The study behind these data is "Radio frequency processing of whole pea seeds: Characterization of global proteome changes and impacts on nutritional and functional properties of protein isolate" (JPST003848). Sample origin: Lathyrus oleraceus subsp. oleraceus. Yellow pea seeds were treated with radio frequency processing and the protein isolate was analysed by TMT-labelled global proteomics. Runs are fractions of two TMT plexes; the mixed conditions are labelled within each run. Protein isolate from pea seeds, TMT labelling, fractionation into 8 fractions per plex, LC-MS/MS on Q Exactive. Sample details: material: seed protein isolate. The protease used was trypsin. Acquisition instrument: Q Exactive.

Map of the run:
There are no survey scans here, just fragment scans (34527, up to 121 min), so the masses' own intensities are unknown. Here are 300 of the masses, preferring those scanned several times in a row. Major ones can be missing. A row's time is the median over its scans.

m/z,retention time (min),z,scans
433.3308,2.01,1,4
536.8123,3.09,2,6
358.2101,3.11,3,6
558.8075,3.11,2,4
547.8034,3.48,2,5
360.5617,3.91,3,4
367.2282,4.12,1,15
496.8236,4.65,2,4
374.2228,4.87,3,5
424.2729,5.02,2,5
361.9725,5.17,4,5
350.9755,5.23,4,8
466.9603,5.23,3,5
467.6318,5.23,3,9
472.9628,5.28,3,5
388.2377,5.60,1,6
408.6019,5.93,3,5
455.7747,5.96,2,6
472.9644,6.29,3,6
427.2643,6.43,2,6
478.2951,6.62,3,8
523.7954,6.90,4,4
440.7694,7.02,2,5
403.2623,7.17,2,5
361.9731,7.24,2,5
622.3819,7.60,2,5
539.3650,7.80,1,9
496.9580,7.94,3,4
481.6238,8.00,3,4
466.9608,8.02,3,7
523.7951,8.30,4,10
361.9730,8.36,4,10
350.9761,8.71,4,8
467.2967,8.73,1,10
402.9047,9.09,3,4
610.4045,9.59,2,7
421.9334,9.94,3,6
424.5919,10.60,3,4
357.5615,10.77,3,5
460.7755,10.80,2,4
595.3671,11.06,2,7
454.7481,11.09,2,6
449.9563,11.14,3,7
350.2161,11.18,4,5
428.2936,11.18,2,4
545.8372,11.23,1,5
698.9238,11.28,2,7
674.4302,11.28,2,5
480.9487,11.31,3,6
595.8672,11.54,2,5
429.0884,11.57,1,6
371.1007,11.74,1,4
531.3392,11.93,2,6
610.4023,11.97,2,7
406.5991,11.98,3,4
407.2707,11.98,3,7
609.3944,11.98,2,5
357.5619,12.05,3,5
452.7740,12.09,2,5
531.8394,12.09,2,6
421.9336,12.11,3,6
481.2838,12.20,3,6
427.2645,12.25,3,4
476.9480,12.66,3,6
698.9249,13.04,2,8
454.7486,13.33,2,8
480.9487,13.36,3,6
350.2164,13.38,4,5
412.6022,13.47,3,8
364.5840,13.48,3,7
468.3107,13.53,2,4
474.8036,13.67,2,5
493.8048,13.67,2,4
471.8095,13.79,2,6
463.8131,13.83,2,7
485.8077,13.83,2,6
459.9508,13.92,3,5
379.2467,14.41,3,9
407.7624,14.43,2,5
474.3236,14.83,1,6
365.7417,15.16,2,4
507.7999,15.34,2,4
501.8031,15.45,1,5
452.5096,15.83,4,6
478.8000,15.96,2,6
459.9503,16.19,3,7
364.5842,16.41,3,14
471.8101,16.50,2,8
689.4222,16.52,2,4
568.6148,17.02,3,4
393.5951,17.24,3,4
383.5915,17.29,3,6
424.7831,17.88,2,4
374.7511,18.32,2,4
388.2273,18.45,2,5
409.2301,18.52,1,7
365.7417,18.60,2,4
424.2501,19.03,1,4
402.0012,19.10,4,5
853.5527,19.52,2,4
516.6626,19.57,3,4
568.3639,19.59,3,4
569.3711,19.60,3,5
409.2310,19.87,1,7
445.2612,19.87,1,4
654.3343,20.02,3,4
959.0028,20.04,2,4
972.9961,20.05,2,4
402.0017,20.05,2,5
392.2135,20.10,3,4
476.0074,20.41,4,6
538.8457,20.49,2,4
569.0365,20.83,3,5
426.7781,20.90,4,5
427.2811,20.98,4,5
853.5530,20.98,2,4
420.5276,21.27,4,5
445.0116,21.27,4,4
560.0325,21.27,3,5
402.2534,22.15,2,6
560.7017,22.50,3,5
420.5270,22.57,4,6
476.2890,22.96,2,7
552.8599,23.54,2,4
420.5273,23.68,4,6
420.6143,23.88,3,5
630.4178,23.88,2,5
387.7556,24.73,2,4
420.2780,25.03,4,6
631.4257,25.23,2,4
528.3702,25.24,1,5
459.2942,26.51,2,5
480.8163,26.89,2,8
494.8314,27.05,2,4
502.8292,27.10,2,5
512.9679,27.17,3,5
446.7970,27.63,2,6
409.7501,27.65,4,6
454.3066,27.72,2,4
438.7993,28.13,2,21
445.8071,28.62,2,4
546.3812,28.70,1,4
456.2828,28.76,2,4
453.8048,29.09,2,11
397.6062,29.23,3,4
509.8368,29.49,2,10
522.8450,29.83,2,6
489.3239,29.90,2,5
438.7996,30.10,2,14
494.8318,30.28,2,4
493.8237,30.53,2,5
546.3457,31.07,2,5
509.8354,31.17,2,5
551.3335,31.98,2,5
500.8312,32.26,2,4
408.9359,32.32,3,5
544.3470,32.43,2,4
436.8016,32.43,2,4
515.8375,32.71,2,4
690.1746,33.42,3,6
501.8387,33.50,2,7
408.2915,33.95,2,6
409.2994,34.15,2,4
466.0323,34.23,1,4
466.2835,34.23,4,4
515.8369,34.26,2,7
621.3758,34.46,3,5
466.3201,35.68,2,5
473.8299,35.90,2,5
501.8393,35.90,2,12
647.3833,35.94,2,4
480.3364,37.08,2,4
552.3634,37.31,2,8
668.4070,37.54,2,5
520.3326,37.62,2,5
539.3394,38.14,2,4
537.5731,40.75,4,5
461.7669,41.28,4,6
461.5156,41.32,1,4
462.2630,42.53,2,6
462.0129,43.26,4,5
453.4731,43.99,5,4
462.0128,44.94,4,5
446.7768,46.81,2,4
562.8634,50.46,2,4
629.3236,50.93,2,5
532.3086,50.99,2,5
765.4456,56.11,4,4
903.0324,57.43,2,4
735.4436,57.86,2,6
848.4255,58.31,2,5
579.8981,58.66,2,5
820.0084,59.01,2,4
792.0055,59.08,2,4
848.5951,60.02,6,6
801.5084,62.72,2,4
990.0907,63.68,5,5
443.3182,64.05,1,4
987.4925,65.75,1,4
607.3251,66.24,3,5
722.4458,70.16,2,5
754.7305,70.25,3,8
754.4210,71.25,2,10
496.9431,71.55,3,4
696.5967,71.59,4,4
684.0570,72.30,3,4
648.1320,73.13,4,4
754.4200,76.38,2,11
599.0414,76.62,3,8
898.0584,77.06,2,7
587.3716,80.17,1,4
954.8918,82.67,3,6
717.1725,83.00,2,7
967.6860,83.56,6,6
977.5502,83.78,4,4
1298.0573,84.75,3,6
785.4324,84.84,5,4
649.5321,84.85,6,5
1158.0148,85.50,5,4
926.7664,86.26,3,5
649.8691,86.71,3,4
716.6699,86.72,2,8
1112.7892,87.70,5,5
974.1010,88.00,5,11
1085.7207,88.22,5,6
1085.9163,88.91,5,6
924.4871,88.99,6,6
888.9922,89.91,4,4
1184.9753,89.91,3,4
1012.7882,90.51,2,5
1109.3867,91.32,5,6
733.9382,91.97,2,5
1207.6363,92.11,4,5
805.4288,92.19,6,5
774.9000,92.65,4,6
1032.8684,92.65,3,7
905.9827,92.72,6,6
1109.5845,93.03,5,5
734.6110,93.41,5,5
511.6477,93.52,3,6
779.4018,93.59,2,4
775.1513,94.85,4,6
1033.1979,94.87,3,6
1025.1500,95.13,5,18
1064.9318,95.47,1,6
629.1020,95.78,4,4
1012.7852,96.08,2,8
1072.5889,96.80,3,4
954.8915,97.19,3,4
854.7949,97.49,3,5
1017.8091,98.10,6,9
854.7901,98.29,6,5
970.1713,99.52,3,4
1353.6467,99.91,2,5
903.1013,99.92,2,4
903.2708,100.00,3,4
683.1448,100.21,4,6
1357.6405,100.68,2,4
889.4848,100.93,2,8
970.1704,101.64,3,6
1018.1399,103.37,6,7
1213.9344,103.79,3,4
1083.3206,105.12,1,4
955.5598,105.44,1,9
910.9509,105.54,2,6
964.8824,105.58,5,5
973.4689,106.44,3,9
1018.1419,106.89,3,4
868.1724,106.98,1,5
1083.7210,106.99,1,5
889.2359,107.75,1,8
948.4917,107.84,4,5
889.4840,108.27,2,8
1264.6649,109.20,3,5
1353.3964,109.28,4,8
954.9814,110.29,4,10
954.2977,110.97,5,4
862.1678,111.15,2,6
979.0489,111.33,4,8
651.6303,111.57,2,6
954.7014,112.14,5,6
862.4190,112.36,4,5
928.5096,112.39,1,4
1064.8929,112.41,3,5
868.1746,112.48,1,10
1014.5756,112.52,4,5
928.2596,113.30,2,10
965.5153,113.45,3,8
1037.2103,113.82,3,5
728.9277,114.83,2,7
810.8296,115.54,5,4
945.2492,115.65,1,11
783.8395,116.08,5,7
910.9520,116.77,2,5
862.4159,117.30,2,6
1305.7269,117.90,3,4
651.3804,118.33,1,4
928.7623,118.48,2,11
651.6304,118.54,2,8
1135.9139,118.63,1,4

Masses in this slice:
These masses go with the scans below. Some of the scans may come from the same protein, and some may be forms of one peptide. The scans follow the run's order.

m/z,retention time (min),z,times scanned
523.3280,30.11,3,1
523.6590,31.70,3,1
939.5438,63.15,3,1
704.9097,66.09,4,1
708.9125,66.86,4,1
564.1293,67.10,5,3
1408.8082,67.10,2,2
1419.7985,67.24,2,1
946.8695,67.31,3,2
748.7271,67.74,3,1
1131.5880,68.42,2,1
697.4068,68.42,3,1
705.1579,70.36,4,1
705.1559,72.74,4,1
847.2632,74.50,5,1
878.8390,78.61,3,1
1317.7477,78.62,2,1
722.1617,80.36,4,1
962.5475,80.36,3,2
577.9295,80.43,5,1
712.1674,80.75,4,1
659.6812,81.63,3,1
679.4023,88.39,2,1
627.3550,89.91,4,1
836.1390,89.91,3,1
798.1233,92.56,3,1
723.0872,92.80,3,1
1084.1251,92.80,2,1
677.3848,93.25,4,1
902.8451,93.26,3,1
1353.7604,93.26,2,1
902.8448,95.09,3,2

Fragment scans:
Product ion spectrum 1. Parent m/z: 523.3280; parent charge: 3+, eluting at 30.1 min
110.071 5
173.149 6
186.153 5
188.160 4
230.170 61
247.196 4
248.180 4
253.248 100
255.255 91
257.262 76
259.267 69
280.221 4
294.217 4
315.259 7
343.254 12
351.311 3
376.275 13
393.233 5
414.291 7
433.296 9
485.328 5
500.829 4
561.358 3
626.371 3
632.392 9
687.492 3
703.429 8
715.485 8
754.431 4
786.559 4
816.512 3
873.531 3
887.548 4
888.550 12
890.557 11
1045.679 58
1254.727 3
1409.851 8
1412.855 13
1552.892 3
Peptide call: (+229.16)-K(+229.16)QVQSYK(+229.16) (90%)
Protein: Cupin type-1 domain-containing protein (KIW84_050650, A0A9D5AEW2)
Assigned peaks: {"230.170": "whole tag", "294.217": "b1(2+)", "376.275": "y1", "626.371": "y3", "687.492": "a2", "715.485": "b2", "754.431": "y4", "786.559": "a3"}

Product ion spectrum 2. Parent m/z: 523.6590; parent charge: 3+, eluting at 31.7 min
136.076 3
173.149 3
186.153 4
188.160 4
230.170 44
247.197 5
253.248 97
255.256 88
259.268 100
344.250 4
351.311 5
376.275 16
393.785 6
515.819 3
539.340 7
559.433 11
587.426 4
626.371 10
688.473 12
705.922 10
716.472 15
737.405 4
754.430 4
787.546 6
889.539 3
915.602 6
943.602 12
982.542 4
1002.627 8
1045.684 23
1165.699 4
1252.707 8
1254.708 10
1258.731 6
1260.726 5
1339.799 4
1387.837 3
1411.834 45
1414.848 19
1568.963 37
Compared with scan 1, the neutral mass is about 0.99 Da heavier. Shared peaks include that scan's y1, y3 and y4. Shifted by that mass: scan 1's b2 to 716.472.
Peptide call: (+229.16)-K(+229.16)Q(+0.98)VQSYK(+229.16) (70%)
Protein: Cupin type-1 domain-containing protein (KIW84_050650, A0A9D5AEW2), if the peptide is right
Assigned peaks: {"136.076": "immonium Y", "230.170": "whole tag", "376.275": "y1", "515.819": "b5(2+)", "539.340": "y2", "559.433": "a1", "587.426": "b1", "626.371": "y3", "688.473": "a2", "716.472": "b2", "737.405": "y4-NH3", "754.430": "y4", "787.546": "a3", "915.602": "a4", "943.602": "b4", "982.542": "y6", "1568.963": "prec"}

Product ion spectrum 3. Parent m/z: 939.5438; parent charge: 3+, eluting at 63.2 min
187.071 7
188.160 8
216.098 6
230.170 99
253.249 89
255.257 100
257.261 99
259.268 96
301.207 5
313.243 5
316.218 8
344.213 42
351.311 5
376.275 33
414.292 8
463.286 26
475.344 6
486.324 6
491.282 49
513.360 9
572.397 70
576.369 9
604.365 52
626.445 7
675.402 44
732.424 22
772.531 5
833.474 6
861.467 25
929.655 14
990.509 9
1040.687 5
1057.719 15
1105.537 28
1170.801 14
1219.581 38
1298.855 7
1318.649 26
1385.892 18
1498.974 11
Peptide call: (+229.16)-NFLAGEEDNVISQIQK(+229.16)PVK(+229.16) (99%)
Protein: Cupin type-1 domain-containing protein (KIW84_050650, A0A9D5AEW2)
Assigned peaks: {"187.071": "internal GE", "216.098": "internal SQ", "230.170": "whole tag", "316.218": "a1", "344.213": "b1", "376.275": "y1", "463.286": "a2", "475.344": "y2", "486.324": "internal QK(+229.16)", "491.282": "b2", "572.397": "y3", "576.369": "a3", "604.365": "b3", "675.402": "b4", "732.424": "b5", "833.474": "a6", "861.467": "b6", "929.655": "y4", "990.509": "b7", "1040.687": "y5-NH3", "1057.719": "y5", "1105.537": "b8", "1170.801": "y6", "1219.581": "b9", "1298.855": "y7", "1318.649": "b10", "1385.892": "y8", "1498.974": "y9"}

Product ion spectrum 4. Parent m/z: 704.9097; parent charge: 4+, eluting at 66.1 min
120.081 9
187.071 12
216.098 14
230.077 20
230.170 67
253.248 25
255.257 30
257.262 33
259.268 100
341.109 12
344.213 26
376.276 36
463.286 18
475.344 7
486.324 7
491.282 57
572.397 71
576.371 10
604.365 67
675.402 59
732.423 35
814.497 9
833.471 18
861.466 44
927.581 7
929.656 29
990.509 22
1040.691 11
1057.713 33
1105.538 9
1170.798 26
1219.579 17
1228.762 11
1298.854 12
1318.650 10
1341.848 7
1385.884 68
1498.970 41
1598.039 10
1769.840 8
The same neutral mass as scan 3, in a different charge state, but 3 min later. Recurring here: scan 3's y2, y3, y4, y5, y6, y7, y8 and y9.
Peptide call: (+229.16)-NFLAGEEDNVISQIQK(+229.16)PVK(+229.16) (99%)
Protein: Cupin type-1 domain-containing protein (KIW84_050650, A0A9D5AEW2)
Assigned peaks: {"120.081": "immonium F", "187.071": "internal GE", "216.098": "internal SQ", "230.077": "internal DN", "230.170": "whole tag", "344.213": "b1", "376.276": "y1", "463.286": "a2", "475.344": "y2", "486.324": "internal QK(+229.16)", "491.282": "b2", "572.397": "y3", "576.371": "a3", "604.365": "b3", "675.402": "b4", "732.423": "b5", "833.471": "a6", "861.466": "b6", "929.656": "y4", "990.509": "b7", "1040.691": "y5-NH3", "1057.713": "y5", "1105.538": "b8", "1170.798": "y6", "1219.579": "b9", "1298.854": "y7", "1318.650": "b10", "1385.884": "y8", "1498.970": "y9", "1598.039": "y10"}

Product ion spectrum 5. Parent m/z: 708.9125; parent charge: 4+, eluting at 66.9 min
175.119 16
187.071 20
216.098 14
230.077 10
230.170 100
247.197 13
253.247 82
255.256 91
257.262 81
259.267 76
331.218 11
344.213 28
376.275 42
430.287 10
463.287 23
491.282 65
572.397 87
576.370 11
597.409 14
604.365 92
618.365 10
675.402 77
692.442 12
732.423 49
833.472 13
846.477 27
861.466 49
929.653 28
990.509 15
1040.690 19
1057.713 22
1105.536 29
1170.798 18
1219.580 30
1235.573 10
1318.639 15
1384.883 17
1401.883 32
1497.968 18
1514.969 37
Peptide call: unknown

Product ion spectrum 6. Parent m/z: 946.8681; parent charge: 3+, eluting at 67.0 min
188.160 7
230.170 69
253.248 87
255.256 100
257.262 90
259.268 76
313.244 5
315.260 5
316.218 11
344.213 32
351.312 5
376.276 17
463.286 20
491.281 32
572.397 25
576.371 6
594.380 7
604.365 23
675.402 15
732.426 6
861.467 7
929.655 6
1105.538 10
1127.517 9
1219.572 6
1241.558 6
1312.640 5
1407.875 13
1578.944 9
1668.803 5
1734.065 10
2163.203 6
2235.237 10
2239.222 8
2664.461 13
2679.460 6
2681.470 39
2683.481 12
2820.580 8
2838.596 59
Peptide call: no reliable match

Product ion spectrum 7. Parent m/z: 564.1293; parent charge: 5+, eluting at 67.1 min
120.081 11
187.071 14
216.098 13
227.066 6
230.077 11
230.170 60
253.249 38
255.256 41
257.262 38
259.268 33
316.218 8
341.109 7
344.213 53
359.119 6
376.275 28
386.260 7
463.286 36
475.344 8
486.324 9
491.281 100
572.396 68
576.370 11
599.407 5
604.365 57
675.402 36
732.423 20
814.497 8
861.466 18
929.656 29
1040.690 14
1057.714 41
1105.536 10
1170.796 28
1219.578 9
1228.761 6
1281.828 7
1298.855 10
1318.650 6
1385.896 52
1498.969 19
Same neutral mass as scan 4, at another charge. The peaks in common include scan 4's y2, y3, y4, y5, y6, y7, y8 and y9.
Peptide call: (+229.16)-NFLAGEEDNVISQIQK(+229.16)PVK(+229.16) (99%)
Protein: Cupin type-1 domain-containing protein (KIW84_050650, A0A9D5AEW2)
Assigned peaks: {"120.081": "immonium F", "187.071": "internal GE", "216.098": "internal SQ", "230.077": "internal DN", "230.170": "whole tag", "316.218": "a1", "341.109": "internal EDN-H2O", "344.213": "b1", "359.119": "internal EDN", "376.275": "y1", "463.286": "a2", "475.344": "y2", "486.324": "internal QK(+229.16)", "491.281": "b2", "572.396": "y3", "576.370": "a3", "599.407": "internal IQK(+229.16)", "604.365": "b3", "675.402": "b4", "732.423": "b5", "861.466": "b6", "929.656": "y4", "1040.690": "y5-NH3", "1057.714": "y5", "1105.536": "b8", "1170.796": "y6", "1219.578": "b9", "1281.828": "y7-NH3", "1298.855": "y7", "1318.650": "b10", "1385.896": "y8", "1498.969": "y9"}

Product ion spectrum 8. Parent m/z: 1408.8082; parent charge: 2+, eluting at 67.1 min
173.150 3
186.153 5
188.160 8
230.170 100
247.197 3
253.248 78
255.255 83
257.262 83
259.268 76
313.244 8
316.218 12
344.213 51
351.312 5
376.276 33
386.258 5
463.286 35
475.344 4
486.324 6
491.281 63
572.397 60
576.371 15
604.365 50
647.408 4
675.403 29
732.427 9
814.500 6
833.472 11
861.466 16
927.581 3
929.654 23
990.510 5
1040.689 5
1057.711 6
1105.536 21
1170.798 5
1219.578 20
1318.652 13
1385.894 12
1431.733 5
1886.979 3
The same neutral mass as scan 3, at another charge, but 4 min later. The peaks in common include scan 3's b10, y1, y2, y3, y4, y5, y6 and y8.
Peptide call: (+229.16)-NFLAGEEDNVISQIQK(+229.16)PVK(+229.16) (99%)
Protein: Cupin type-1 domain-containing protein (KIW84_050650, A0A9D5AEW2)
Assigned peaks: {"230.170": "whole tag", "316.218": "a1", "344.213": "b1", "376.276": "y1", "463.286": "a2", "475.344": "y2", "486.324": "internal QK(+229.16)", "491.281": "b2", "572.397": "y3", "576.371": "a3", "604.365": "b3", "647.408": "a4", "675.403": "b4", "732.427": "b5", "833.472": "a6", "861.466": "b6", "929.654": "y4", "990.510": "b7", "1040.689": "y5-NH3", "1057.711": "y5", "1105.536": "b8", "1170.798": "y6", "1219.578": "b9", "1318.652": "b10", "1385.894": "y8", "1431.733": "b11"}

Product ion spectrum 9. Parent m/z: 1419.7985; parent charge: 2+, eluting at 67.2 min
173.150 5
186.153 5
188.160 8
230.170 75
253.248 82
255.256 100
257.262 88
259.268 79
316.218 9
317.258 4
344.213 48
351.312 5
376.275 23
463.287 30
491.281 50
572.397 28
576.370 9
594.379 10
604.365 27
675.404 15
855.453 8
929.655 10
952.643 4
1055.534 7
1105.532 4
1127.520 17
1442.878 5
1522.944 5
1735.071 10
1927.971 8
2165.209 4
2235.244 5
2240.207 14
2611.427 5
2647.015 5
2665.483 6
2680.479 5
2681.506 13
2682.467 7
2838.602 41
Peptide call: (+229.16)-NFLAGEEDNVISQIQK(+229.16)PVK(+229.16) with a sodium ion in place of a proton (+21.982 Da); the site is not settled (40%)
Protein: Cupin type-1 domain-containing protein (KIW84_050650, A0A9D5AEW2), if the peptide is right
Assigned peaks: {"230.170": "whole tag", "316.218": "a1", "344.213": "b1", "376.275": "y1", "463.287": "a2", "491.281": "b2", "572.397": "y3", "576.370": "a3", "604.365": "b3", "675.404": "b4", "929.655": "y4", "1127.520": "b8", "2235.244": "y16", "2838.602": "prec"}

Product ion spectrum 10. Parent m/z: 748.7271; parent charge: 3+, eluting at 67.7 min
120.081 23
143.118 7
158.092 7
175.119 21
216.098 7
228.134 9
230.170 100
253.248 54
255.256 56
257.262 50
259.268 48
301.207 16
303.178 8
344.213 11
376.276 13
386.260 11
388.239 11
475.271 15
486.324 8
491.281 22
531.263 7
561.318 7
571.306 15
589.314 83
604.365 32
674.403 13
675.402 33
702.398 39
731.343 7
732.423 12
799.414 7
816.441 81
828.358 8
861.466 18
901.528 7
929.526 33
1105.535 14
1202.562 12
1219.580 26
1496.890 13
Peptide call: (+229.16)-ASSNLNLLGFGIN(-17.03)AENNQR (55%)
Protein: Cupin type-1 domain-containing protein (KIW84_050650, A0A9D5AEW2), if the peptide is right
Assigned peaks: {"120.081": "immonium F", "158.092": "y1-NH3", "175.119": "y1", "228.134": "internal NL", "230.170": "whole tag", "301.207": "b1", "303.178": "y2", "388.239": "b2", "475.271": "b3", "531.263": "y4", "561.318": "a4", "571.306": "b4-H2O", "589.314": "b4", "674.403": "a5", "702.398": "b5", "731.343": "y6", "799.414": "b6-NH3", "816.441": "b6", "828.358": "y7", "901.528": "a7", "929.526": "b7", "1202.562": "y11"}

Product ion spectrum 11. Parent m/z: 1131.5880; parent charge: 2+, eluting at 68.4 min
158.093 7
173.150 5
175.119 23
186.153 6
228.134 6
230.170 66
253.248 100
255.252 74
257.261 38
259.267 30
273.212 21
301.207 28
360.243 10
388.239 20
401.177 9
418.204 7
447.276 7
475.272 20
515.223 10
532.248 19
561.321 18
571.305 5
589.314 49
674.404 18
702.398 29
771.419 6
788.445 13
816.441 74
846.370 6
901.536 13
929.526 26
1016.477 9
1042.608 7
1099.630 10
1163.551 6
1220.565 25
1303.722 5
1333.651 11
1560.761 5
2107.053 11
Peptide call: (+229.16)-ASSNLNLLGFGINAENNQ(+0.98)R (90%) or (+229.16)-ASSNLNLLGFGINAENN(+0.98)QR (10%)
Positional isomers that this scan does not fully resolve.
Protein: Cupin type-1 domain-containing protein (KIW84_050650, A0A9D5AEW2)
Assigned peaks for the first candidate: {"158.093": "y1-NH3", "175.119": "y1", "228.134": "internal NL", "230.170": "whole tag", "273.212": "a1", "301.207": "b1", "360.243": "a2", "388.239": "b2", "401.177": "y3-NH3", "418.204": "y3", "447.276": "a3", "475.272": "b3", "515.223": "y4-NH3", "532.248": "y4", "561.321": "a4", "571.305": "b4-H2O", "589.314": "b4", "674.404": "a5", "702.398": "b5", "788.445": "a6", "816.441": "b6", "846.370": "y7", "901.536": "a7", "929.526": "b7", "1016.477": "y9", "1042.608": "b8", "1099.630": "b9", "1163.551": "y10", "1220.565": "y11", "1303.722": "b11", "1333.651": "y12"}

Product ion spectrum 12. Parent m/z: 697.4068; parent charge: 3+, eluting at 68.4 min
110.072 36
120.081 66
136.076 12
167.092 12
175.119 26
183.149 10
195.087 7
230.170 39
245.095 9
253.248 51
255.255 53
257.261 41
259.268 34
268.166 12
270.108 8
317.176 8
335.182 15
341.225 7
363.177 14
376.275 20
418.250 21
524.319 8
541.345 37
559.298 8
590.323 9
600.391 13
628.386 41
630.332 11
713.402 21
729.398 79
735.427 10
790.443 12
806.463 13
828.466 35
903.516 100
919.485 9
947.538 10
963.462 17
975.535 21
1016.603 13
Peptide call: (+229.16)-LTP(+15.99)GDVFVIPAGHPVAVR (70%)
Protein: Cupin type-1 domain-containing protein (KIW84_050650, A0A9D5AEW2), if the peptide is right
Assigned peaks: {"110.072": "immonium H", "120.081": "immonium F", "167.092": "internal GH-CO", "175.119": "y1", "195.087": "internal GH", "230.170": "whole tag", "268.166": "internal PVA", "363.177": "internal PAGH", "524.319": "y5-NH3", "541.345": "y5", "559.298": "internal PAGHPV", "729.398": "b5", "735.427": "y7", "806.463": "y8", "828.466": "b6", "903.516": "y9", "947.538": "a7", "975.535": "b7", "1016.603": "y10"}

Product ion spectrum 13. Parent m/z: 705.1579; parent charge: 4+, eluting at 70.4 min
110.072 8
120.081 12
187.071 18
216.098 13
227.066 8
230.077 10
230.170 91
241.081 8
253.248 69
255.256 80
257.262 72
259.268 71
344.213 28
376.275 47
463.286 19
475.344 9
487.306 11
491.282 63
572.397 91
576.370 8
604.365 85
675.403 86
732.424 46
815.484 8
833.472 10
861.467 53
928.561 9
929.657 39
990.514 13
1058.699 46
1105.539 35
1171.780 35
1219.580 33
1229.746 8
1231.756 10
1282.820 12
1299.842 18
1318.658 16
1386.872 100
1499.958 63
Compared with scan 7, the neutral mass is about 0.99 Da heavier. The peaks in common include scan 7's b6, b8, b9, b10, y1, y2, y3 and y4. Shifted by that mass: scan 7's y5 to 1058.699, y6 to 1171.780, y7 to 1299.842, y8 to 1386.872, y9 to 1499.958.
Peptide call: (+229.16)-NFLAGEEDNVISQIQ(+0.98)K(+229.16)PVK(+229.16) (99%)
Protein: Cupin type-1 domain-containing protein (KIW84_050650, A0A9D5AEW2)
Assigned peaks: {"120.081": "immonium F", "187.071": "internal GE", "216.098": "internal SQ", "230.077": "internal DN", "230.170": "whole tag", "344.213": "b1", "376.275": "y1", "463.286": "a2", "475.344": "y2", "487.306": "internal Q(+0.98)K(+229.16)", "491.282": "b2", "572.397": "y3", "576.370": "a3", "604.365": "b3", "675.403": "b4", "732.424": "b5", "833.472": "a6", "861.467": "b6", "929.657": "y4", "990.514": "b7", "1058.699": "y5", "1105.539": "b8", "1171.780": "y6", "1219.580": "b9", "1282.820": "y7-NH3", "1299.842": "y7", "1318.658": "b10", "1386.872": "y8", "1499.958": "y9"}

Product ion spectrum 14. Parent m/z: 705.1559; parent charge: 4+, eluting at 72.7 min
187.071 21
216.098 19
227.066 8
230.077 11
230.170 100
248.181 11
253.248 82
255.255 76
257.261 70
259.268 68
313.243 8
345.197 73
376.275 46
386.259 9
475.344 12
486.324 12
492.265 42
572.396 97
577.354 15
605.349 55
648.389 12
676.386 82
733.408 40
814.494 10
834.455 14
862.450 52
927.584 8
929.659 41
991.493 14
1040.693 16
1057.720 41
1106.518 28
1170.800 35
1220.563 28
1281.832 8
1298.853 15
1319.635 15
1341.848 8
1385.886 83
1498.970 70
The same precursor as scan 13, but 2 min later. A modification may sit on another residue here, which would move the fragments between the two sites. Shared peaks include that scan's y1, y2, y3 and y4.
Peptide call: (+229.16)-N(+0.98)FLAGEEDNVISQIQK(+229.16)PVK(+229.16) (99%)
Protein: Cupin type-1 domain-containing protein (KIW84_050650, A0A9D5AEW2)
Assigned peaks: {"187.071": "internal GE", "216.098": "internal SQ", "230.077": "internal DN", "230.170": "whole tag", "345.197": "b1", "376.275": "y1", "475.344": "y2", "486.324": "internal QK(+229.16)", "492.265": "b2", "572.396": "y3", "577.354": "a3", "605.349": "b3", "648.389": "a4", "676.386": "b4", "733.408": "b5", "834.455": "a6", "862.450": "b6", "929.659": "y4", "991.493": "b7", "1040.693": "y5-NH3", "1057.720": "y5", "1106.518": "b8", "1170.800": "y6", "1220.563": "b9", "1281.832": "y7-NH3", "1298.853": "y7", "1319.635": "b10", "1385.886": "y8", "1498.970": "y9"}

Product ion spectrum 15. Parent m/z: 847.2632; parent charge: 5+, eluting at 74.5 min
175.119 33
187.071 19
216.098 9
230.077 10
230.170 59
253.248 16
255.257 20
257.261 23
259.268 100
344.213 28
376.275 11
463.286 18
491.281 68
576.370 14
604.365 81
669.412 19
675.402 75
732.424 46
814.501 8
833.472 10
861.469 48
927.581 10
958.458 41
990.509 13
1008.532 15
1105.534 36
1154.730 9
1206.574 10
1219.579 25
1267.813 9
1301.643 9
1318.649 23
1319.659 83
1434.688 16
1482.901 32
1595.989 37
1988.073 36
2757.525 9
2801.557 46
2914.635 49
Relative to scan 7, the neutral mass is about 1415.67 Da heavier. Recurring here: that scan's b2, b3, b4, b5, b6, b8, b9 and b10. Moved by the same mass: that scan's y3 to 1988.073 (y16 here), y8 to 2801.557 (y21 here), y9 to 2914.635 (y22 here).
Peptide call: (+229.16)-NFLAGEEDNVISQIQK(+229.16)PVK(+229.16)DLTFPGSAQEVDR (99%)
Protein: Cupin type-1 domain-containing protein (KIW84_050650, A0A9D5AEW2)
Assigned peaks: {"175.119": "y1", "187.071": "internal GE", "216.098": "internal SQ", "230.077": "internal DN", "230.170": "whole tag", "344.213": "b1", "463.286": "a2", "491.281": "b2", "576.370": "a3", "604.365": "b3", "669.412": "internal PVK(+229.16)D", "675.402": "b4", "732.424": "b5", "833.472": "a6", "861.469": "b6", "958.458": "y9", "990.509": "b7", "1105.534": "b8", "1206.574": "y11", "1219.579": "b9", "1318.649": "b10", "1319.659": "y12", "1434.688": "y13", "1988.073": "y16", "2801.557": "y21", "2914.635": "y22"}

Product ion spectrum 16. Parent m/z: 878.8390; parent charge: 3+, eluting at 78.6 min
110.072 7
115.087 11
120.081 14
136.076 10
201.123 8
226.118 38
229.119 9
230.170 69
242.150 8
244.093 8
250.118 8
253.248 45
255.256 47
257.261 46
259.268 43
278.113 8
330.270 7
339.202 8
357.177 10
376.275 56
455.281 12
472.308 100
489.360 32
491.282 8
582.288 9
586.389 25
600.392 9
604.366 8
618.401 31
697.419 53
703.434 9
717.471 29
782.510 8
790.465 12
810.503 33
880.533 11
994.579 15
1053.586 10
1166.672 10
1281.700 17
Peptide call: K(+229.16)NPQLQDLDIFVNYVEIK(+229.16) (95%)
Protein: Cupin type-1 domain-containing protein (KIW84_050650, A0A9D5AEW2)
Assigned peaks: {"120.081": "immonium F", "136.076": "immonium Y", "201.123": "internal DL-CO", "226.118": "internal PQ", "229.119": "internal DL", "230.170": "whole tag", "242.150": "internal QL", "244.093": "internal QD", "250.118": "internal NY-CO", "278.113": "internal NY", "330.270": "a1", "339.202": "internal PQL", "357.177": "internal LQD", "376.275": "y1", "455.281": "b2-NH3", "472.308": "b2", "489.360": "y2", "582.288": "internal PQLQD", "600.392": "y3-H2O", "618.401": "y3", "697.419": "b4", "717.471": "y4", "782.510": "a5", "810.503": "b5", "880.533": "y5", "994.579": "y6", "1053.586": "b7", "1166.672": "b8", "1281.700": "b9"}

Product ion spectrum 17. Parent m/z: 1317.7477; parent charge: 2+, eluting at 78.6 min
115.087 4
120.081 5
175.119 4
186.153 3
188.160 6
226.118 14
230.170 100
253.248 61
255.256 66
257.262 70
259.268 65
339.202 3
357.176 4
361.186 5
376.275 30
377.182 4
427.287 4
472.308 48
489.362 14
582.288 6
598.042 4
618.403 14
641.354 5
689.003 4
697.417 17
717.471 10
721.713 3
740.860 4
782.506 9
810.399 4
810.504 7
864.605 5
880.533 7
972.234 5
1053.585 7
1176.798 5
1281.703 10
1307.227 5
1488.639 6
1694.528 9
Same neutral mass as scan 16, at another charge and at about the same time. A modification may sit on another residue here, which would move the fragments between the two sites. Recurring here: scan 16's b5, b7, b9, y1, y2, y3, y4 and y5.
Peptide call: (+229.16)-KNPQLQDLDIFVNYVEIK(+229.16) (80%) or K(+229.16)NPQLQDLDIFVNYVEIK(+229.16) (20%)
Positional isomers that this scan does not fully resolve.
Protein: Cupin type-1 domain-containing protein (KIW84_050650, A0A9D5AEW2)
Assigned peaks for the first candidate: {"120.081": "immonium F", "230.170": "whole tag", "339.202": "internal PQL", "357.176": "internal LQD", "361.186": "internal FVN", "376.275": "y1", "377.182": "internal VNY", "472.308": "b2", "489.362": "y2", "582.288": "internal PQLQD", "618.403": "y3", "641.354": "b9(2+)", "697.417": "b4", "717.471": "y4", "782.506": "a5", "810.504": "b5", "880.533": "y5", "1053.585": "b7", "1281.703": "b9"}

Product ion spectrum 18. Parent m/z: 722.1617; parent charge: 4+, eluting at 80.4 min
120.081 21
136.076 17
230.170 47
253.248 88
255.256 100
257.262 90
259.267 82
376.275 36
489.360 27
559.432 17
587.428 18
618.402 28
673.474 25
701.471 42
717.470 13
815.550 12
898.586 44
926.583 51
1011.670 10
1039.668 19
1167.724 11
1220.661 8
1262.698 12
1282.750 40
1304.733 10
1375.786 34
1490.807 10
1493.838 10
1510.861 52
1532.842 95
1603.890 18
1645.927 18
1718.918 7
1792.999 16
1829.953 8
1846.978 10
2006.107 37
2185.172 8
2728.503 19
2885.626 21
Relative to scan 16, this peptide measures about 251.12 Da heavier. Shared peaks include scan 16's y1, y2, y3 and y4. Shifted by that mass: that scan's b9 to 1532.842.
Peptide call: (+229.16)-K(+229.16)NPQLQDLDIFVNYVEIK(+229.16) with a sodium ion in place of a proton (+21.982 Da); the site is not settled (90%)
Protein: Cupin type-1 domain-containing protein (KIW84_050650, A0A9D5AEW2)
Assigned peaks: {"120.081": "immonium F", "136.076": "immonium Y", "230.170": "whole tag", "376.275": "y1", "489.360": "y2", "559.432": "a1", "587.428": "b1", "618.402": "y3", "673.474": "a2", "701.471": "b2", "717.470": "y4", "898.586": "a4", "926.583": "b4", "1011.670": "a5", "1039.668": "b5", "1167.724": "b6", "1282.750": "b7", "1490.807": "y10", "1532.842": "b9", "1603.890": "y11", "1645.927": "b10", "1718.918": "y12", "1792.999": "b11", "1829.953": "y13-NH3", "1846.978": "y13", "2006.107": "b13", "2185.172": "y16", "2885.626": "prec"}

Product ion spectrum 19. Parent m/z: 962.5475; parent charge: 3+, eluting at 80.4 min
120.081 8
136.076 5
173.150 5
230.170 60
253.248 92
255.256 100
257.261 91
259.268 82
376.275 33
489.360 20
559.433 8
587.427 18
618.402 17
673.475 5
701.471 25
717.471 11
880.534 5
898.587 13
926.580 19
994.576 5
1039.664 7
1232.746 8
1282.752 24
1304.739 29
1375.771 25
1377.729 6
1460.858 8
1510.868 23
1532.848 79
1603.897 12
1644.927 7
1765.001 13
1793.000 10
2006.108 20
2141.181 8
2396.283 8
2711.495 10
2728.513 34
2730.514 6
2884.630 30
Same neutral mass as scan 18, in a different charge state and at about the same time. The peaks in common include scan 18's b9, b11, b13, y1, y2, y3, y4 and y11.
Peptide call: (+229.16)-K(+229.16)NPQLQDLDIFVNYVEIK(+229.16) and a sodium ion in place of a proton (+21.982 Da), position not fixed by the fragments (90%)
Protein: Cupin type-1 domain-containing protein (KIW84_050650, A0A9D5AEW2)
Assigned peaks: {"120.081": "immonium F", "136.076": "immonium Y", "230.170": "whole tag", "376.275": "y1", "489.360": "y2", "559.433": "a1", "587.427": "b1", "618.402": "y3", "673.475": "a2", "701.471": "b2", "717.471": "y4", "880.534": "y5", "898.587": "a4", "926.580": "b4", "994.576": "y6", "1039.664": "b5", "1282.752": "b7", "1532.848": "b9", "1603.897": "y11", "1765.001": "a11", "1793.000": "b11", "2006.108": "b13"}

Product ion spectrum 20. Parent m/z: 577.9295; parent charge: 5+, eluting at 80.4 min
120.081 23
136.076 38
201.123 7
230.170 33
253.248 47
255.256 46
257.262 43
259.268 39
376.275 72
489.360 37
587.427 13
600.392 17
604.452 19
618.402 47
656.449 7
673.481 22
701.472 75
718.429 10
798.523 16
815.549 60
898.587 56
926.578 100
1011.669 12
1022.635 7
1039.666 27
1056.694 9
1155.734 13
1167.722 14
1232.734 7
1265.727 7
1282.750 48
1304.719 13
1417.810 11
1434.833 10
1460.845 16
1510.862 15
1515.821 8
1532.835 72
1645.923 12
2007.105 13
Same neutral mass as scan 18, in a different charge state and at about the same time. A modification may sit on another residue here, which would move the fragments between the two sites. Recurring here: that scan's b4, b5, b6, b9, b10, y1, y2 and y3.
Peptide call: (+229.16)-K(+229.16)NPQLQDLDIFVNYVEIK(+229.16) plus a sodium ion in place of a proton (+21.982 Da), site not determined (90%)
Protein: Cupin type-1 domain-containing protein (KIW84_050650, A0A9D5AEW2)
Assigned peaks: {"120.081": "immonium F", "136.076": "immonium Y", "230.170": "whole tag", "376.275": "y1", "489.360": "y2", "587.427": "b1", "600.392": "y3-H2O", "618.402": "y3", "673.481": "a2", "701.472": "b2", "798.523": "b3", "898.587": "a4", "926.578": "b4", "1011.669": "a5", "1022.635": "b5-NH3", "1039.666": "b5", "1167.722": "b6", "1417.810": "b8", "1515.821": "b9-NH3", "1532.835": "b9", "1645.923": "b10"}

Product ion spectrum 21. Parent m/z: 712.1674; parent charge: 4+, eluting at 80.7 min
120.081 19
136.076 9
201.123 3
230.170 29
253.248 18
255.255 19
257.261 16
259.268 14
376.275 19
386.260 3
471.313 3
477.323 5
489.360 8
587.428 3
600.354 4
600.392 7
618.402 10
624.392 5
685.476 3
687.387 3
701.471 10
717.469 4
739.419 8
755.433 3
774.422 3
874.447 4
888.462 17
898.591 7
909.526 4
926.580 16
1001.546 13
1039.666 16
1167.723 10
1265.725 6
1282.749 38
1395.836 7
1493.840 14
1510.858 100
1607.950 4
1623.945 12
Peptide call: not identified

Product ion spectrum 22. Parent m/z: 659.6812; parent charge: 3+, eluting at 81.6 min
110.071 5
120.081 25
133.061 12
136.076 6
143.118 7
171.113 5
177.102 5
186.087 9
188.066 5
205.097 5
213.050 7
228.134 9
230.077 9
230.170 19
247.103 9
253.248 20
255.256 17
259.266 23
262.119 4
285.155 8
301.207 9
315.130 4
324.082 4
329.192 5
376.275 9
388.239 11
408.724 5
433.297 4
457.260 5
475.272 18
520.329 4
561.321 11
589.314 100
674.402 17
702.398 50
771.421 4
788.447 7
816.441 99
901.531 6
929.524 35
Relative to scan 11, this peptide measures about 285.14 Da lighter. Recurring here: that scan's b1, b2, b3, b4, b5, b6 and b7. Moved by the same mass: that scan's y3 to 133.061 (y1 here), y4 to 247.103 (y2 here).
Peptide call: (+229.16)-ASSNLNLLGFGINAENN (99%)
Protein: Cupin type-1 domain-containing protein (KIW84_050650, A0A9D5AEW2)
Assigned peaks: {"120.081": "immonium F", "133.061": "y1", "143.118": "internal LG-CO", "171.113": "internal LG", "177.102": "internal GF-CO", "186.087": "internal NA", "205.097": "internal GF", "228.134": "internal NL", "230.077": "y2-NH3", "230.170": "whole tag", "247.103": "y2", "262.119": "internal GFG", "285.155": "internal GIN", "301.207": "b1", "315.130": "internal NAE", "388.239": "b2", "457.260": "b3-H2O", "475.272": "b3", "561.321": "a4", "589.314": "b4", "674.402": "a5", "702.398": "b5", "788.447": "a6", "816.441": "b6", "901.531": "a7", "929.524": "b7"}

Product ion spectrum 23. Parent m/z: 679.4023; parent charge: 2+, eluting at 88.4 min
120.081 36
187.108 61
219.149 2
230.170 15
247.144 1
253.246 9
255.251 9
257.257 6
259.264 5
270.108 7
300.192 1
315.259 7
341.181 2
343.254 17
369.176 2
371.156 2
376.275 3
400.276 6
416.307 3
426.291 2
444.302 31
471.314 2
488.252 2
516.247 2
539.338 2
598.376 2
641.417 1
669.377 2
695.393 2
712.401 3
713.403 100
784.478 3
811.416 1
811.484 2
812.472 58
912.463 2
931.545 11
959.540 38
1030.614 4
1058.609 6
Peptide call: (+229.16)-LTPGDVFVIPA (99%)
Protein: Cupin type-1 domain-containing protein (KIW84_050650, A0A9D5AEW2)
Assigned peaks: {"120.081": "immonium F", "187.108": "y2", "219.149": "internal VF-CO", "230.170": "whole tag", "247.144": "internal VF", "270.108": "internal PGD", "300.192": "y3", "315.259": "a1", "343.254": "b1", "369.176": "internal PGDV", "371.156": "internal TPGD", "416.307": "a2", "426.291": "b2-H2O", "444.302": "b2", "516.247": "internal PGDVF", "598.376": "b4", "695.393": "b5-H2O", "713.403": "b5", "784.478": "a6", "812.472": "b6", "931.545": "a7", "959.540": "b7", "1030.614": "a8", "1058.609": "b8"}

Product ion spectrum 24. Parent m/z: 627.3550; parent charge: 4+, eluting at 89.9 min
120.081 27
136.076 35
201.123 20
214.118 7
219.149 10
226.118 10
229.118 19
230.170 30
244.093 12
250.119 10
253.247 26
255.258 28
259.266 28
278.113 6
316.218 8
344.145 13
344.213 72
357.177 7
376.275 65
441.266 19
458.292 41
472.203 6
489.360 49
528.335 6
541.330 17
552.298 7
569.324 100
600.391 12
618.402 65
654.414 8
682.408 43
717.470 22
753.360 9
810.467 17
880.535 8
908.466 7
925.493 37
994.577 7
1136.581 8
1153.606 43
Relative to scan 16, this peptide measures about 128.10 Da lighter. The peaks in common include scan 16's y1, y2, y3, y4, y5 and y6. Shifted by that mass: scan 16's b2 to 344.213 (b1 here), b4 to 569.324 (b3 here), b5 to 682.408 (b4 here), b7 to 925.493 (b6 here), b9 to 1153.606 (b8 here).
Peptide call: (+229.16)-NPQLQDLDIFVNYVEIK(+229.16) (99%)
Protein: Cupin type-1 domain-containing protein (KIW84_050650, A0A9D5AEW2)
Assigned peaks: {"120.081": "immonium F", "136.076": "immonium Y", "201.123": "internal DL-CO", "214.118": "internal VN", "226.118": "internal PQ", "229.118": "internal DL", "230.170": "whole tag", "244.093": "internal QD", "250.119": "internal NY-CO", "278.113": "internal NY", "316.218": "a1", "344.145": "internal DLD", "344.213": "b1", "357.177": "internal LQD", "376.275": "y1", "441.266": "b2", "472.203": "internal QDLD", "489.360": "y2", "541.330": "a3", "552.298": "b3-NH3", "569.324": "b3", "600.391": "y3-H2O", "618.402": "y3", "654.414": "a4", "682.408": "b4", "717.470": "y4", "810.467": "b5", "880.535": "y5", "908.466": "b6-NH3", "925.493": "b6", "994.577": "y6", "1136.581": "b8-NH3", "1153.606": "b8"}

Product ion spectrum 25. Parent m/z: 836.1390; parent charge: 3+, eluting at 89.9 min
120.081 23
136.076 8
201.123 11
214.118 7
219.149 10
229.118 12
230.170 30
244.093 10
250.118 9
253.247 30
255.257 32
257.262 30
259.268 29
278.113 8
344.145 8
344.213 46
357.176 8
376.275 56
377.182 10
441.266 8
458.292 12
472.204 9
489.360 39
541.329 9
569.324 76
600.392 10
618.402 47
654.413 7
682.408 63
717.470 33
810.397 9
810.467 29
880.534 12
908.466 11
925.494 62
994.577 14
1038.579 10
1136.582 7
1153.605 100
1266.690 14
Same neutral mass as scan 24, at another charge and at about the same time. The peaks in common include scan 24's b6, b8, y1, y2, y3, y4, y5 and y6.
Peptide call: (+229.16)-NPQLQDLDIFVNYVEIK(+229.16) (99%)
Protein: Cupin type-1 domain-containing protein (KIW84_050650, A0A9D5AEW2)
Assigned peaks: {"120.081": "immonium F", "136.076": "immonium Y", "201.123": "internal DL-CO", "214.118": "internal VN", "229.118": "internal DL", "230.170": "whole tag", "244.093": "internal QD", "250.118": "internal NY-CO", "278.113": "internal NY", "344.145": "internal DLD", "344.213": "b1", "357.176": "internal LQD", "376.275": "y1", "377.182": "internal VNY", "441.266": "b2", "472.204": "internal QDLD", "489.360": "y2", "541.329": "a3", "569.324": "b3", "600.392": "y3-H2O", "618.402": "y3", "654.413": "a4", "682.408": "b4", "717.470": "y4", "810.467": "b5", "880.534": "y5", "908.466": "b6-NH3", "925.494": "b6", "994.577": "y6", "1038.579": "b7", "1136.582": "b8-NH3", "1153.605": "b8", "1266.690": "b9"}

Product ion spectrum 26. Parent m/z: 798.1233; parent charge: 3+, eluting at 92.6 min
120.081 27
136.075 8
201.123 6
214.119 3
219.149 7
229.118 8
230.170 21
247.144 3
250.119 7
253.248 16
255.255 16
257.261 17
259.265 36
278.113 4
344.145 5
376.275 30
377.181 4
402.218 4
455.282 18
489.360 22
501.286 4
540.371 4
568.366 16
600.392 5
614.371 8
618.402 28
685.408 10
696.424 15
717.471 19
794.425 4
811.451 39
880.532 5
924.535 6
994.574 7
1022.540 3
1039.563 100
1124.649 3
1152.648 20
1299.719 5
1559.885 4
Compared with scan 24, the neutral mass is about 114.04 Da lighter. Shared peaks include scan 24's y1, y2, y3, y4, y5 and y6. Moved by the same mass: that scan's b3 to 455.282 (b2 here), b4 to 568.366 (b3 here), b5 to 696.424 (b4 here), b6 to 811.451 (b5 here), b8 to 1039.563 (b7 here).
Peptide call: (+229.16)-PQLQDLDIFVNYVEIK(+229.16) (99%)
Protein: Cupin type-1 domain-containing protein (KIW84_050650, A0A9D5AEW2)
Assigned peaks: {"120.081": "immonium F", "136.075": "immonium Y", "201.123": "internal DL-CO", "214.119": "internal VN", "219.149": "internal FV-CO", "229.118": "internal DL", "230.170": "whole tag", "247.144": "internal FV", "250.119": "internal NY-CO", "278.113": "internal NY", "344.145": "internal DLD", "376.275": "y1", "377.181": "internal VNY", "455.282": "b2", "489.360": "y2", "540.371": "a3", "568.366": "b3", "600.392": "y3-H2O", "618.402": "y3", "696.424": "b4", "717.471": "y4", "794.425": "b5-NH3", "811.451": "b5", "880.532": "y5", "924.535": "b6", "994.574": "y6", "1022.540": "b7-NH3", "1039.563": "b7", "1124.649": "a8", "1152.648": "b8", "1299.719": "b9"}

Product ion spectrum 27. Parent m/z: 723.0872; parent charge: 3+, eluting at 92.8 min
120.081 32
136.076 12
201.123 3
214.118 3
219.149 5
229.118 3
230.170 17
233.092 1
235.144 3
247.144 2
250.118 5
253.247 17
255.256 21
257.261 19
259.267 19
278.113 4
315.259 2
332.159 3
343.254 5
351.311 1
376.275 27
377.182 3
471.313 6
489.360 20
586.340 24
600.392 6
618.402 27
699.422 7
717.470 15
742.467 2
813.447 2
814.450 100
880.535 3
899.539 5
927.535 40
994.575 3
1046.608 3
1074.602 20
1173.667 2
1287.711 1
Relative to scan 26, the neutral mass is about 225.11 Da lighter. The peaks in common include scan 26's y1, y2, y3, y4, y5 and y6. Moved by the same mass: scan 26's b3 to 343.254 (b1 here), b4 to 471.313 (b2 here), b5 to 586.340 (b3 here), b6 to 699.422 (b4 here), b7 to 814.450 (b5 here).
Peptide call: (+229.16)-LQDLDIFVNYVEIK(+229.16) (99%)
Protein: Cupin type-1 domain-containing protein (KIW84_050650, A0A9D5AEW2)
Assigned peaks: {"120.081": "immonium F", "136.076": "immonium Y", "201.123": "internal DL-CO", "214.118": "internal VN", "219.149": "internal FV-CO", "229.118": "internal DL", "230.170": "whole tag", "247.144": "internal FV", "250.118": "internal NY-CO", "278.113": "internal NY", "315.259": "a1", "343.254": "b1", "376.275": "y1", "377.182": "internal VNY", "471.313": "b2", "489.360": "y2", "586.340": "b3", "600.392": "y3-H2O", "618.402": "y3", "699.422": "b4", "717.470": "y4", "814.450": "b5", "880.535": "y5", "899.539": "a6", "927.535": "b6", "994.575": "y6", "1046.608": "a7", "1074.602": "b7", "1173.667": "b8", "1287.711": "b9"}

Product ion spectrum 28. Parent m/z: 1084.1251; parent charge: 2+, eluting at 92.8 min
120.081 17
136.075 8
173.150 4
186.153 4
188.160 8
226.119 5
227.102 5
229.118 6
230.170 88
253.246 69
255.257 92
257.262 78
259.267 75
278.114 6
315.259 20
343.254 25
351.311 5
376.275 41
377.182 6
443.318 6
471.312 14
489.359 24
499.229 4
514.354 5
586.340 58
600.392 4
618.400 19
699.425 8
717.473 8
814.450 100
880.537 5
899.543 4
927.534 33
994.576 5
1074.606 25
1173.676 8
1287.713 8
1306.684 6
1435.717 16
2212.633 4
The same neutral mass as scan 27, at another charge and at about the same time. The peaks in common include scan 27's b8, b9, y1, y2, y3, y4, y5 and y6.
Peptide call: (+229.16)-LQDLDIFVNYVEIK(+229.16) (99%)
Protein: Cupin type-1 domain-containing protein (KIW84_050650, A0A9D5AEW2)
Assigned peaks: {"120.081": "immonium F", "136.075": "immonium Y", "229.118": "internal DL", "230.170": "whole tag", "278.114": "internal NY", "315.259": "a1", "343.254": "b1", "376.275": "y1", "377.182": "internal VNY", "443.318": "a2", "471.312": "b2", "489.359": "y2", "586.340": "b3", "600.392": "y3-H2O", "618.400": "y3", "699.425": "b4", "717.473": "y4", "814.450": "b5", "880.537": "y5", "899.543": "a6", "927.534": "b6", "994.576": "y6", "1074.606": "b7", "1173.676": "b8", "1287.713": "b9"}

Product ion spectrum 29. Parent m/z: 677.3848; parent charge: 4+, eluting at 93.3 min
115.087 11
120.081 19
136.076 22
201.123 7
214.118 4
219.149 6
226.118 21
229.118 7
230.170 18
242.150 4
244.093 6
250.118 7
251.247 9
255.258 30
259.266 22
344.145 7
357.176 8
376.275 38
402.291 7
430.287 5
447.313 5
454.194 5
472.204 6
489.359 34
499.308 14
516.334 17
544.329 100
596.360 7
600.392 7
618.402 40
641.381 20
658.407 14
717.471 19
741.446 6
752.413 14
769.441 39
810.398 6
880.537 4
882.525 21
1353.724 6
Compared with scan 16, this peptide measures about 72.01 Da heavier. Shared peaks include scan 16's y1, y2, y3, y4 and y5. Shifted by that mass: scan 16's b2 to 544.329, b4 to 769.441, b5 to 882.525, b9 to 1353.724.
Peptide call: (+229.16)-K(+72.02)NPQLQDLDIFVNYVEIK(+229.16) (75%)
Protein: Cupin type-1 domain-containing protein (KIW84_050650, A0A9D5AEW2), if the peptide is right
Assigned peaks: {"120.081": "immonium F", "136.076": "immonium Y", "201.123": "internal DL-CO", "214.118": "internal VN", "226.118": "internal PQ", "229.118": "internal DL", "230.170": "whole tag", "242.150": "internal QL", "244.093": "internal QD", "344.145": "internal DLD", "357.176": "internal LQD", "376.275": "y1", "402.291": "a1", "430.287": "b1", "472.204": "internal QDLD", "489.359": "y2", "516.334": "a2", "544.329": "b2", "600.392": "y3-H2O", "618.402": "y3", "641.381": "b3", "717.471": "y4", "741.446": "a4", "752.413": "b4-NH3", "769.441": "b4", "880.537": "y5", "882.525": "b5", "1353.724": "b9"}

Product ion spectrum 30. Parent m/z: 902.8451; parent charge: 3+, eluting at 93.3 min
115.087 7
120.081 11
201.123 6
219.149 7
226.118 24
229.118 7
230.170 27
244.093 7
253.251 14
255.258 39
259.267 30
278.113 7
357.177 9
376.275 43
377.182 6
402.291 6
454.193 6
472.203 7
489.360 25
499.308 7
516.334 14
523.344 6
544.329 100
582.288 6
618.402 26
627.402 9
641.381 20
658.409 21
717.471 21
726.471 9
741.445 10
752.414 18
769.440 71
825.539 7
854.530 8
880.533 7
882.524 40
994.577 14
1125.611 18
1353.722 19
Relative to scan 16, the neutral mass is about 72.02 Da heavier. Recurring here: scan 16's y1, y2, y3, y4, y5 and y6. Shifted by that mass: scan 16's b2 to 544.329, b4 to 769.440, b5 to 882.524, b7 to 1125.611, b9 to 1353.722.
Peptide call: (+229.16)-K(+72.02)NPQLQDLDIFVNYVEIK(+229.16) (75%)
Protein: Cupin type-1 domain-containing protein (KIW84_050650, A0A9D5AEW2), if the peptide is right
Assigned peaks: {"120.081": "immonium F", "201.123": "internal DL-CO", "226.118": "internal PQ", "229.118": "internal DL", "230.170": "whole tag", "244.093": "internal QD", "278.113": "internal NY", "357.177": "internal LQD", "376.275": "y1", "377.182": "internal VNY", "402.291": "a1", "472.203": "internal QDLD", "489.360": "y2", "516.334": "a2", "544.329": "b2", "582.288": "internal PQLQD", "618.402": "y3", "641.381": "b3", "717.471": "y4", "741.445": "a4", "752.414": "b4-NH3", "769.440": "b4", "854.530": "a5", "880.533": "y5", "882.524": "b5", "994.577": "y6", "1125.611": "b7", "1353.722": "b9"}

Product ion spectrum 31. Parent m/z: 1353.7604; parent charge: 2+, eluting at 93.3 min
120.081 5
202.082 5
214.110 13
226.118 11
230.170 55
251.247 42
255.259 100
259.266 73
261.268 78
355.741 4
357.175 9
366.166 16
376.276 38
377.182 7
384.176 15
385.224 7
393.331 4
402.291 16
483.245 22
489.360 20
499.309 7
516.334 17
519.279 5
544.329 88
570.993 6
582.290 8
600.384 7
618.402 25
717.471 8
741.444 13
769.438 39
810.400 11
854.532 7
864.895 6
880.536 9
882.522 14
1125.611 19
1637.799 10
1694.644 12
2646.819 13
Relative to scan 16, this peptide measures about 72.01 Da heavier. Recurring here: scan 16's y1, y2, y3, y4 and y5. Shifted by that mass: scan 16's b2 to 544.329, b4 to 769.438, b5 to 882.522, b7 to 1125.611.
Peptide call: (+229.16)-K(+72.02)NPQLQDLDIFVNYVEIK(+229.16) (75%)
Protein: Cupin type-1 domain-containing protein (KIW84_050650, A0A9D5AEW2), if the peptide is right
Assigned peaks: {"120.081": "immonium F", "230.170": "whole tag", "357.175": "internal LQD", "376.276": "y1", "377.182": "internal VNY", "402.291": "a1", "489.360": "y2", "516.334": "a2", "544.329": "b2", "582.290": "internal PQLQD", "618.402": "y3", "717.471": "y4", "741.444": "a4", "769.438": "b4", "854.532": "a5", "880.536": "y5", "882.522": "b5", "1125.611": "b7"}

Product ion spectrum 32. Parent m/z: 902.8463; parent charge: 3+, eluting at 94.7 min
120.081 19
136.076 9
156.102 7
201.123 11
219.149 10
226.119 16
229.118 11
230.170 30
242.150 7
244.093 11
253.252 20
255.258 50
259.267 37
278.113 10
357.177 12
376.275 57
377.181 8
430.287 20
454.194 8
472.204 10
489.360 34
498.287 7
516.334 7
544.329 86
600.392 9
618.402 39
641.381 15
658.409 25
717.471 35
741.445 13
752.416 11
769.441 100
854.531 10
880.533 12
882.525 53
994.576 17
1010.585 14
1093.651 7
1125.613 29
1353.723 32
Compared with scan 16, this peptide measures about 72.02 Da heavier. The peaks in common include that scan's y1, y2, y3, y4, y5 and y6. Moved by the same mass: that scan's b2 to 544.329, b4 to 769.441, b5 to 882.525, b7 to 1125.613, b9 to 1353.723.
Peptide call: (+229.16)-K(+72.02)NPQLQDLDIFVNYVEIK(+229.16) (75%)
Protein: Cupin type-1 domain-containing protein (KIW84_050650, A0A9D5AEW2), if the peptide is right
Assigned peaks: {"120.081": "immonium F", "136.076": "immonium Y", "201.123": "internal DL-CO", "226.119": "internal PQ", "229.118": "internal DL", "230.170": "whole tag", "242.150": "internal QL", "244.093": "internal QD", "278.113": "internal NY", "357.177": "internal LQD", "376.275": "y1", "377.181": "internal VNY", "430.287": "b1", "472.204": "internal QDLD", "489.360": "y2", "516.334": "a2", "544.329": "b2", "600.392": "y3-H2O", "618.402": "y3", "641.381": "b3", "717.471": "y4", "741.445": "a4", "752.416": "b4-NH3", "769.441": "b4", "854.531": "a5", "880.533": "y5", "882.525": "b5", "994.576": "y6", "1010.585": "b6", "1093.651": "y7", "1125.613": "b7", "1353.723": "b9"}

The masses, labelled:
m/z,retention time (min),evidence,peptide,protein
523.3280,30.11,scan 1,(+229.16)-K(+229.16)QVQSYK(+229.16),Cupin type-1 domain-containing protein (A0A9D5AEW2)
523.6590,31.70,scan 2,(+229.16)-K(+229.16)Q(+0.98)VQSYK(+229.16) (uncertain),"Cupin type-1 domain-containing protein (A0A9D5AEW2), if the peptide is right"
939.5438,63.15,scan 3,(+229.16)-NFLAGEEDNVISQIQK(+229.16)PVK(+229.16),Cupin type-1 domain-containing protein (A0A9D5AEW2)
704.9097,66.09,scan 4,(+229.16)-NFLAGEEDNVISQIQK(+229.16)PVK(+229.16),Cupin type-1 domain-containing protein (A0A9D5AEW2)
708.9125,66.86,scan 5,unknown,-
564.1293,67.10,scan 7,(+229.16)-NFLAGEEDNVISQIQK(+229.16)PVK(+229.16),Cupin type-1 domain-containing protein (A0A9D5AEW2)
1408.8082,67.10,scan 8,(+229.16)-NFLAGEEDNVISQIQK(+229.16)PVK(+229.16),Cupin type-1 domain-containing protein (A0A9D5AEW2)
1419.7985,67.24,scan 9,(+229.16)-NFLAGEEDNVISQIQK(+229.16)PVK(+229.16) with a sodium ion in place of a proton (+21.982 Da) (unlocalised) (only a guess),"Cupin type-1 domain-containing protein (A0A9D5AEW2), if the peptide is right"
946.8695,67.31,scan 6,unknown,-
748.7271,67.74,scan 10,(+229.16)-ASSNLNLLGFGIN(-17.03)AENNQR (uncertain),"Cupin type-1 domain-containing protein (A0A9D5AEW2), if the peptide is right"
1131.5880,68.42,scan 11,(+229.16)-ASSNLNLLGFGINAENNQ(+0.98)R (site uncertain),Cupin type-1 domain-containing protein (A0A9D5AEW2)
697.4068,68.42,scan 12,(+229.16)-LTP(+15.99)GDVFVIPAGHPVAVR (uncertain),"Cupin type-1 domain-containing protein (A0A9D5AEW2), if the peptide is right"
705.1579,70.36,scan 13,(+229.16)-NFLAGEEDNVISQIQ(+0.98)K(+229.16)PVK(+229.16),Cupin type-1 domain-containing protein (A0A9D5AEW2)
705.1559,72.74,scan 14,(+229.16)-N(+0.98)FLAGEEDNVISQIQK(+229.16)PVK(+229.16),Cupin type-1 domain-containing protein (A0A9D5AEW2)
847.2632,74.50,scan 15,(+229.16)-NFLAGEEDNVISQIQK(+229.16)PVK(+229.16)DLTFPGSAQEVDR,Cupin type-1 domain-containing protein (A0A9D5AEW2)
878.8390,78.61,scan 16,K(+229.16)NPQLQDLDIFVNYVEIK(+229.16),Cupin type-1 domain-containing protein (A0A9D5AEW2)
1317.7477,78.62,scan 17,(+229.16)-KNPQLQDLDIFVNYVEIK(+229.16) (site uncertain),Cupin type-1 domain-containing protein (A0A9D5AEW2)
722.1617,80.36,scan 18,"(+229.16)-K(+229.16)NPQLQDLDIFVNYVEIK(+229.16), carrying a sodium ion in place of a proton (+21.982 Da) at an undetermined site",Cupin type-1 domain-containing protein (A0A9D5AEW2)
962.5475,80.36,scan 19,(+229.16)-K(+229.16)NPQLQDLDIFVNYVEIK(+229.16) + a sodium ion in place of a proton (+21.982 Da) (site open),Cupin type-1 domain-containing protein (A0A9D5AEW2)
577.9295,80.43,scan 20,(+229.16)-K(+229.16)NPQLQDLDIFVNYVEIK(+229.16) + a sodium ion in place of a proton (+21.982 Da) (site open),Cupin type-1 domain-containing protein (A0A9D5AEW2)
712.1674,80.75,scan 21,unknown,-
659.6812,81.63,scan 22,(+229.16)-ASSNLNLLGFGINAENN,Cupin type-1 domain-containing protein (A0A9D5AEW2)
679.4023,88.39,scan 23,(+229.16)-LTPGDVFVIPA,Cupin type-1 domain-containing protein (A0A9D5AEW2)
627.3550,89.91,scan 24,(+229.16)-NPQLQDLDIFVNYVEIK(+229.16),Cupin type-1 domain-containing protein (A0A9D5AEW2)
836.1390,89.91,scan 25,(+229.16)-NPQLQDLDIFVNYVEIK(+229.16),Cupin type-1 domain-containing protein (A0A9D5AEW2)
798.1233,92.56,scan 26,(+229.16)-PQLQDLDIFVNYVEIK(+229.16),Cupin type-1 domain-containing protein (A0A9D5AEW2)
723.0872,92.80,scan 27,(+229.16)-LQDLDIFVNYVEIK(+229.16),Cupin type-1 domain-containing protein (A0A9D5AEW2)
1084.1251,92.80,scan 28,(+229.16)-LQDLDIFVNYVEIK(+229.16),Cupin type-1 domain-containing protein (A0A9D5AEW2)
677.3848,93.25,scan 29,(+229.16)-K(+72.02)NPQLQDLDIFVNYVEIK(+229.16) (uncertain),"Cupin type-1 domain-containing protein (A0A9D5AEW2), if the peptide is right"
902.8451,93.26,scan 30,(+229.16)-K(+72.02)NPQLQDLDIFVNYVEIK(+229.16) (uncertain),"Cupin type-1 domain-containing protein (A0A9D5AEW2), if the peptide is right"
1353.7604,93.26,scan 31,(+229.16)-K(+72.02)NPQLQDLDIFVNYVEIK(+229.16) (uncertain),"Cupin type-1 domain-containing protein (A0A9D5AEW2), if the peptide is right"
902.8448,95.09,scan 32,(+229.16)-K(+72.02)NPQLQDLDIFVNYVEIK(+229.16) (uncertain),"Cupin type-1 domain-containing protein (A0A9D5AEW2), if the peptide is right"

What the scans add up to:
- Scans 1, 3, 4, 7, 8, 11, 13, 14, 15, 16, 17, 18, 19, 20, 22, 23, 24, 25, 26, 27 and 28: 10 peptides of Cupin type-1 domain-containing protein (KIW84_050650, A0A9D5AEW2). These scans cover residues 277-294, 350-356, 359-369 and 377-427 of its 463 residues. Scans 2, 9, 10, 12, 29, 30, 31 and 32 may belong here too.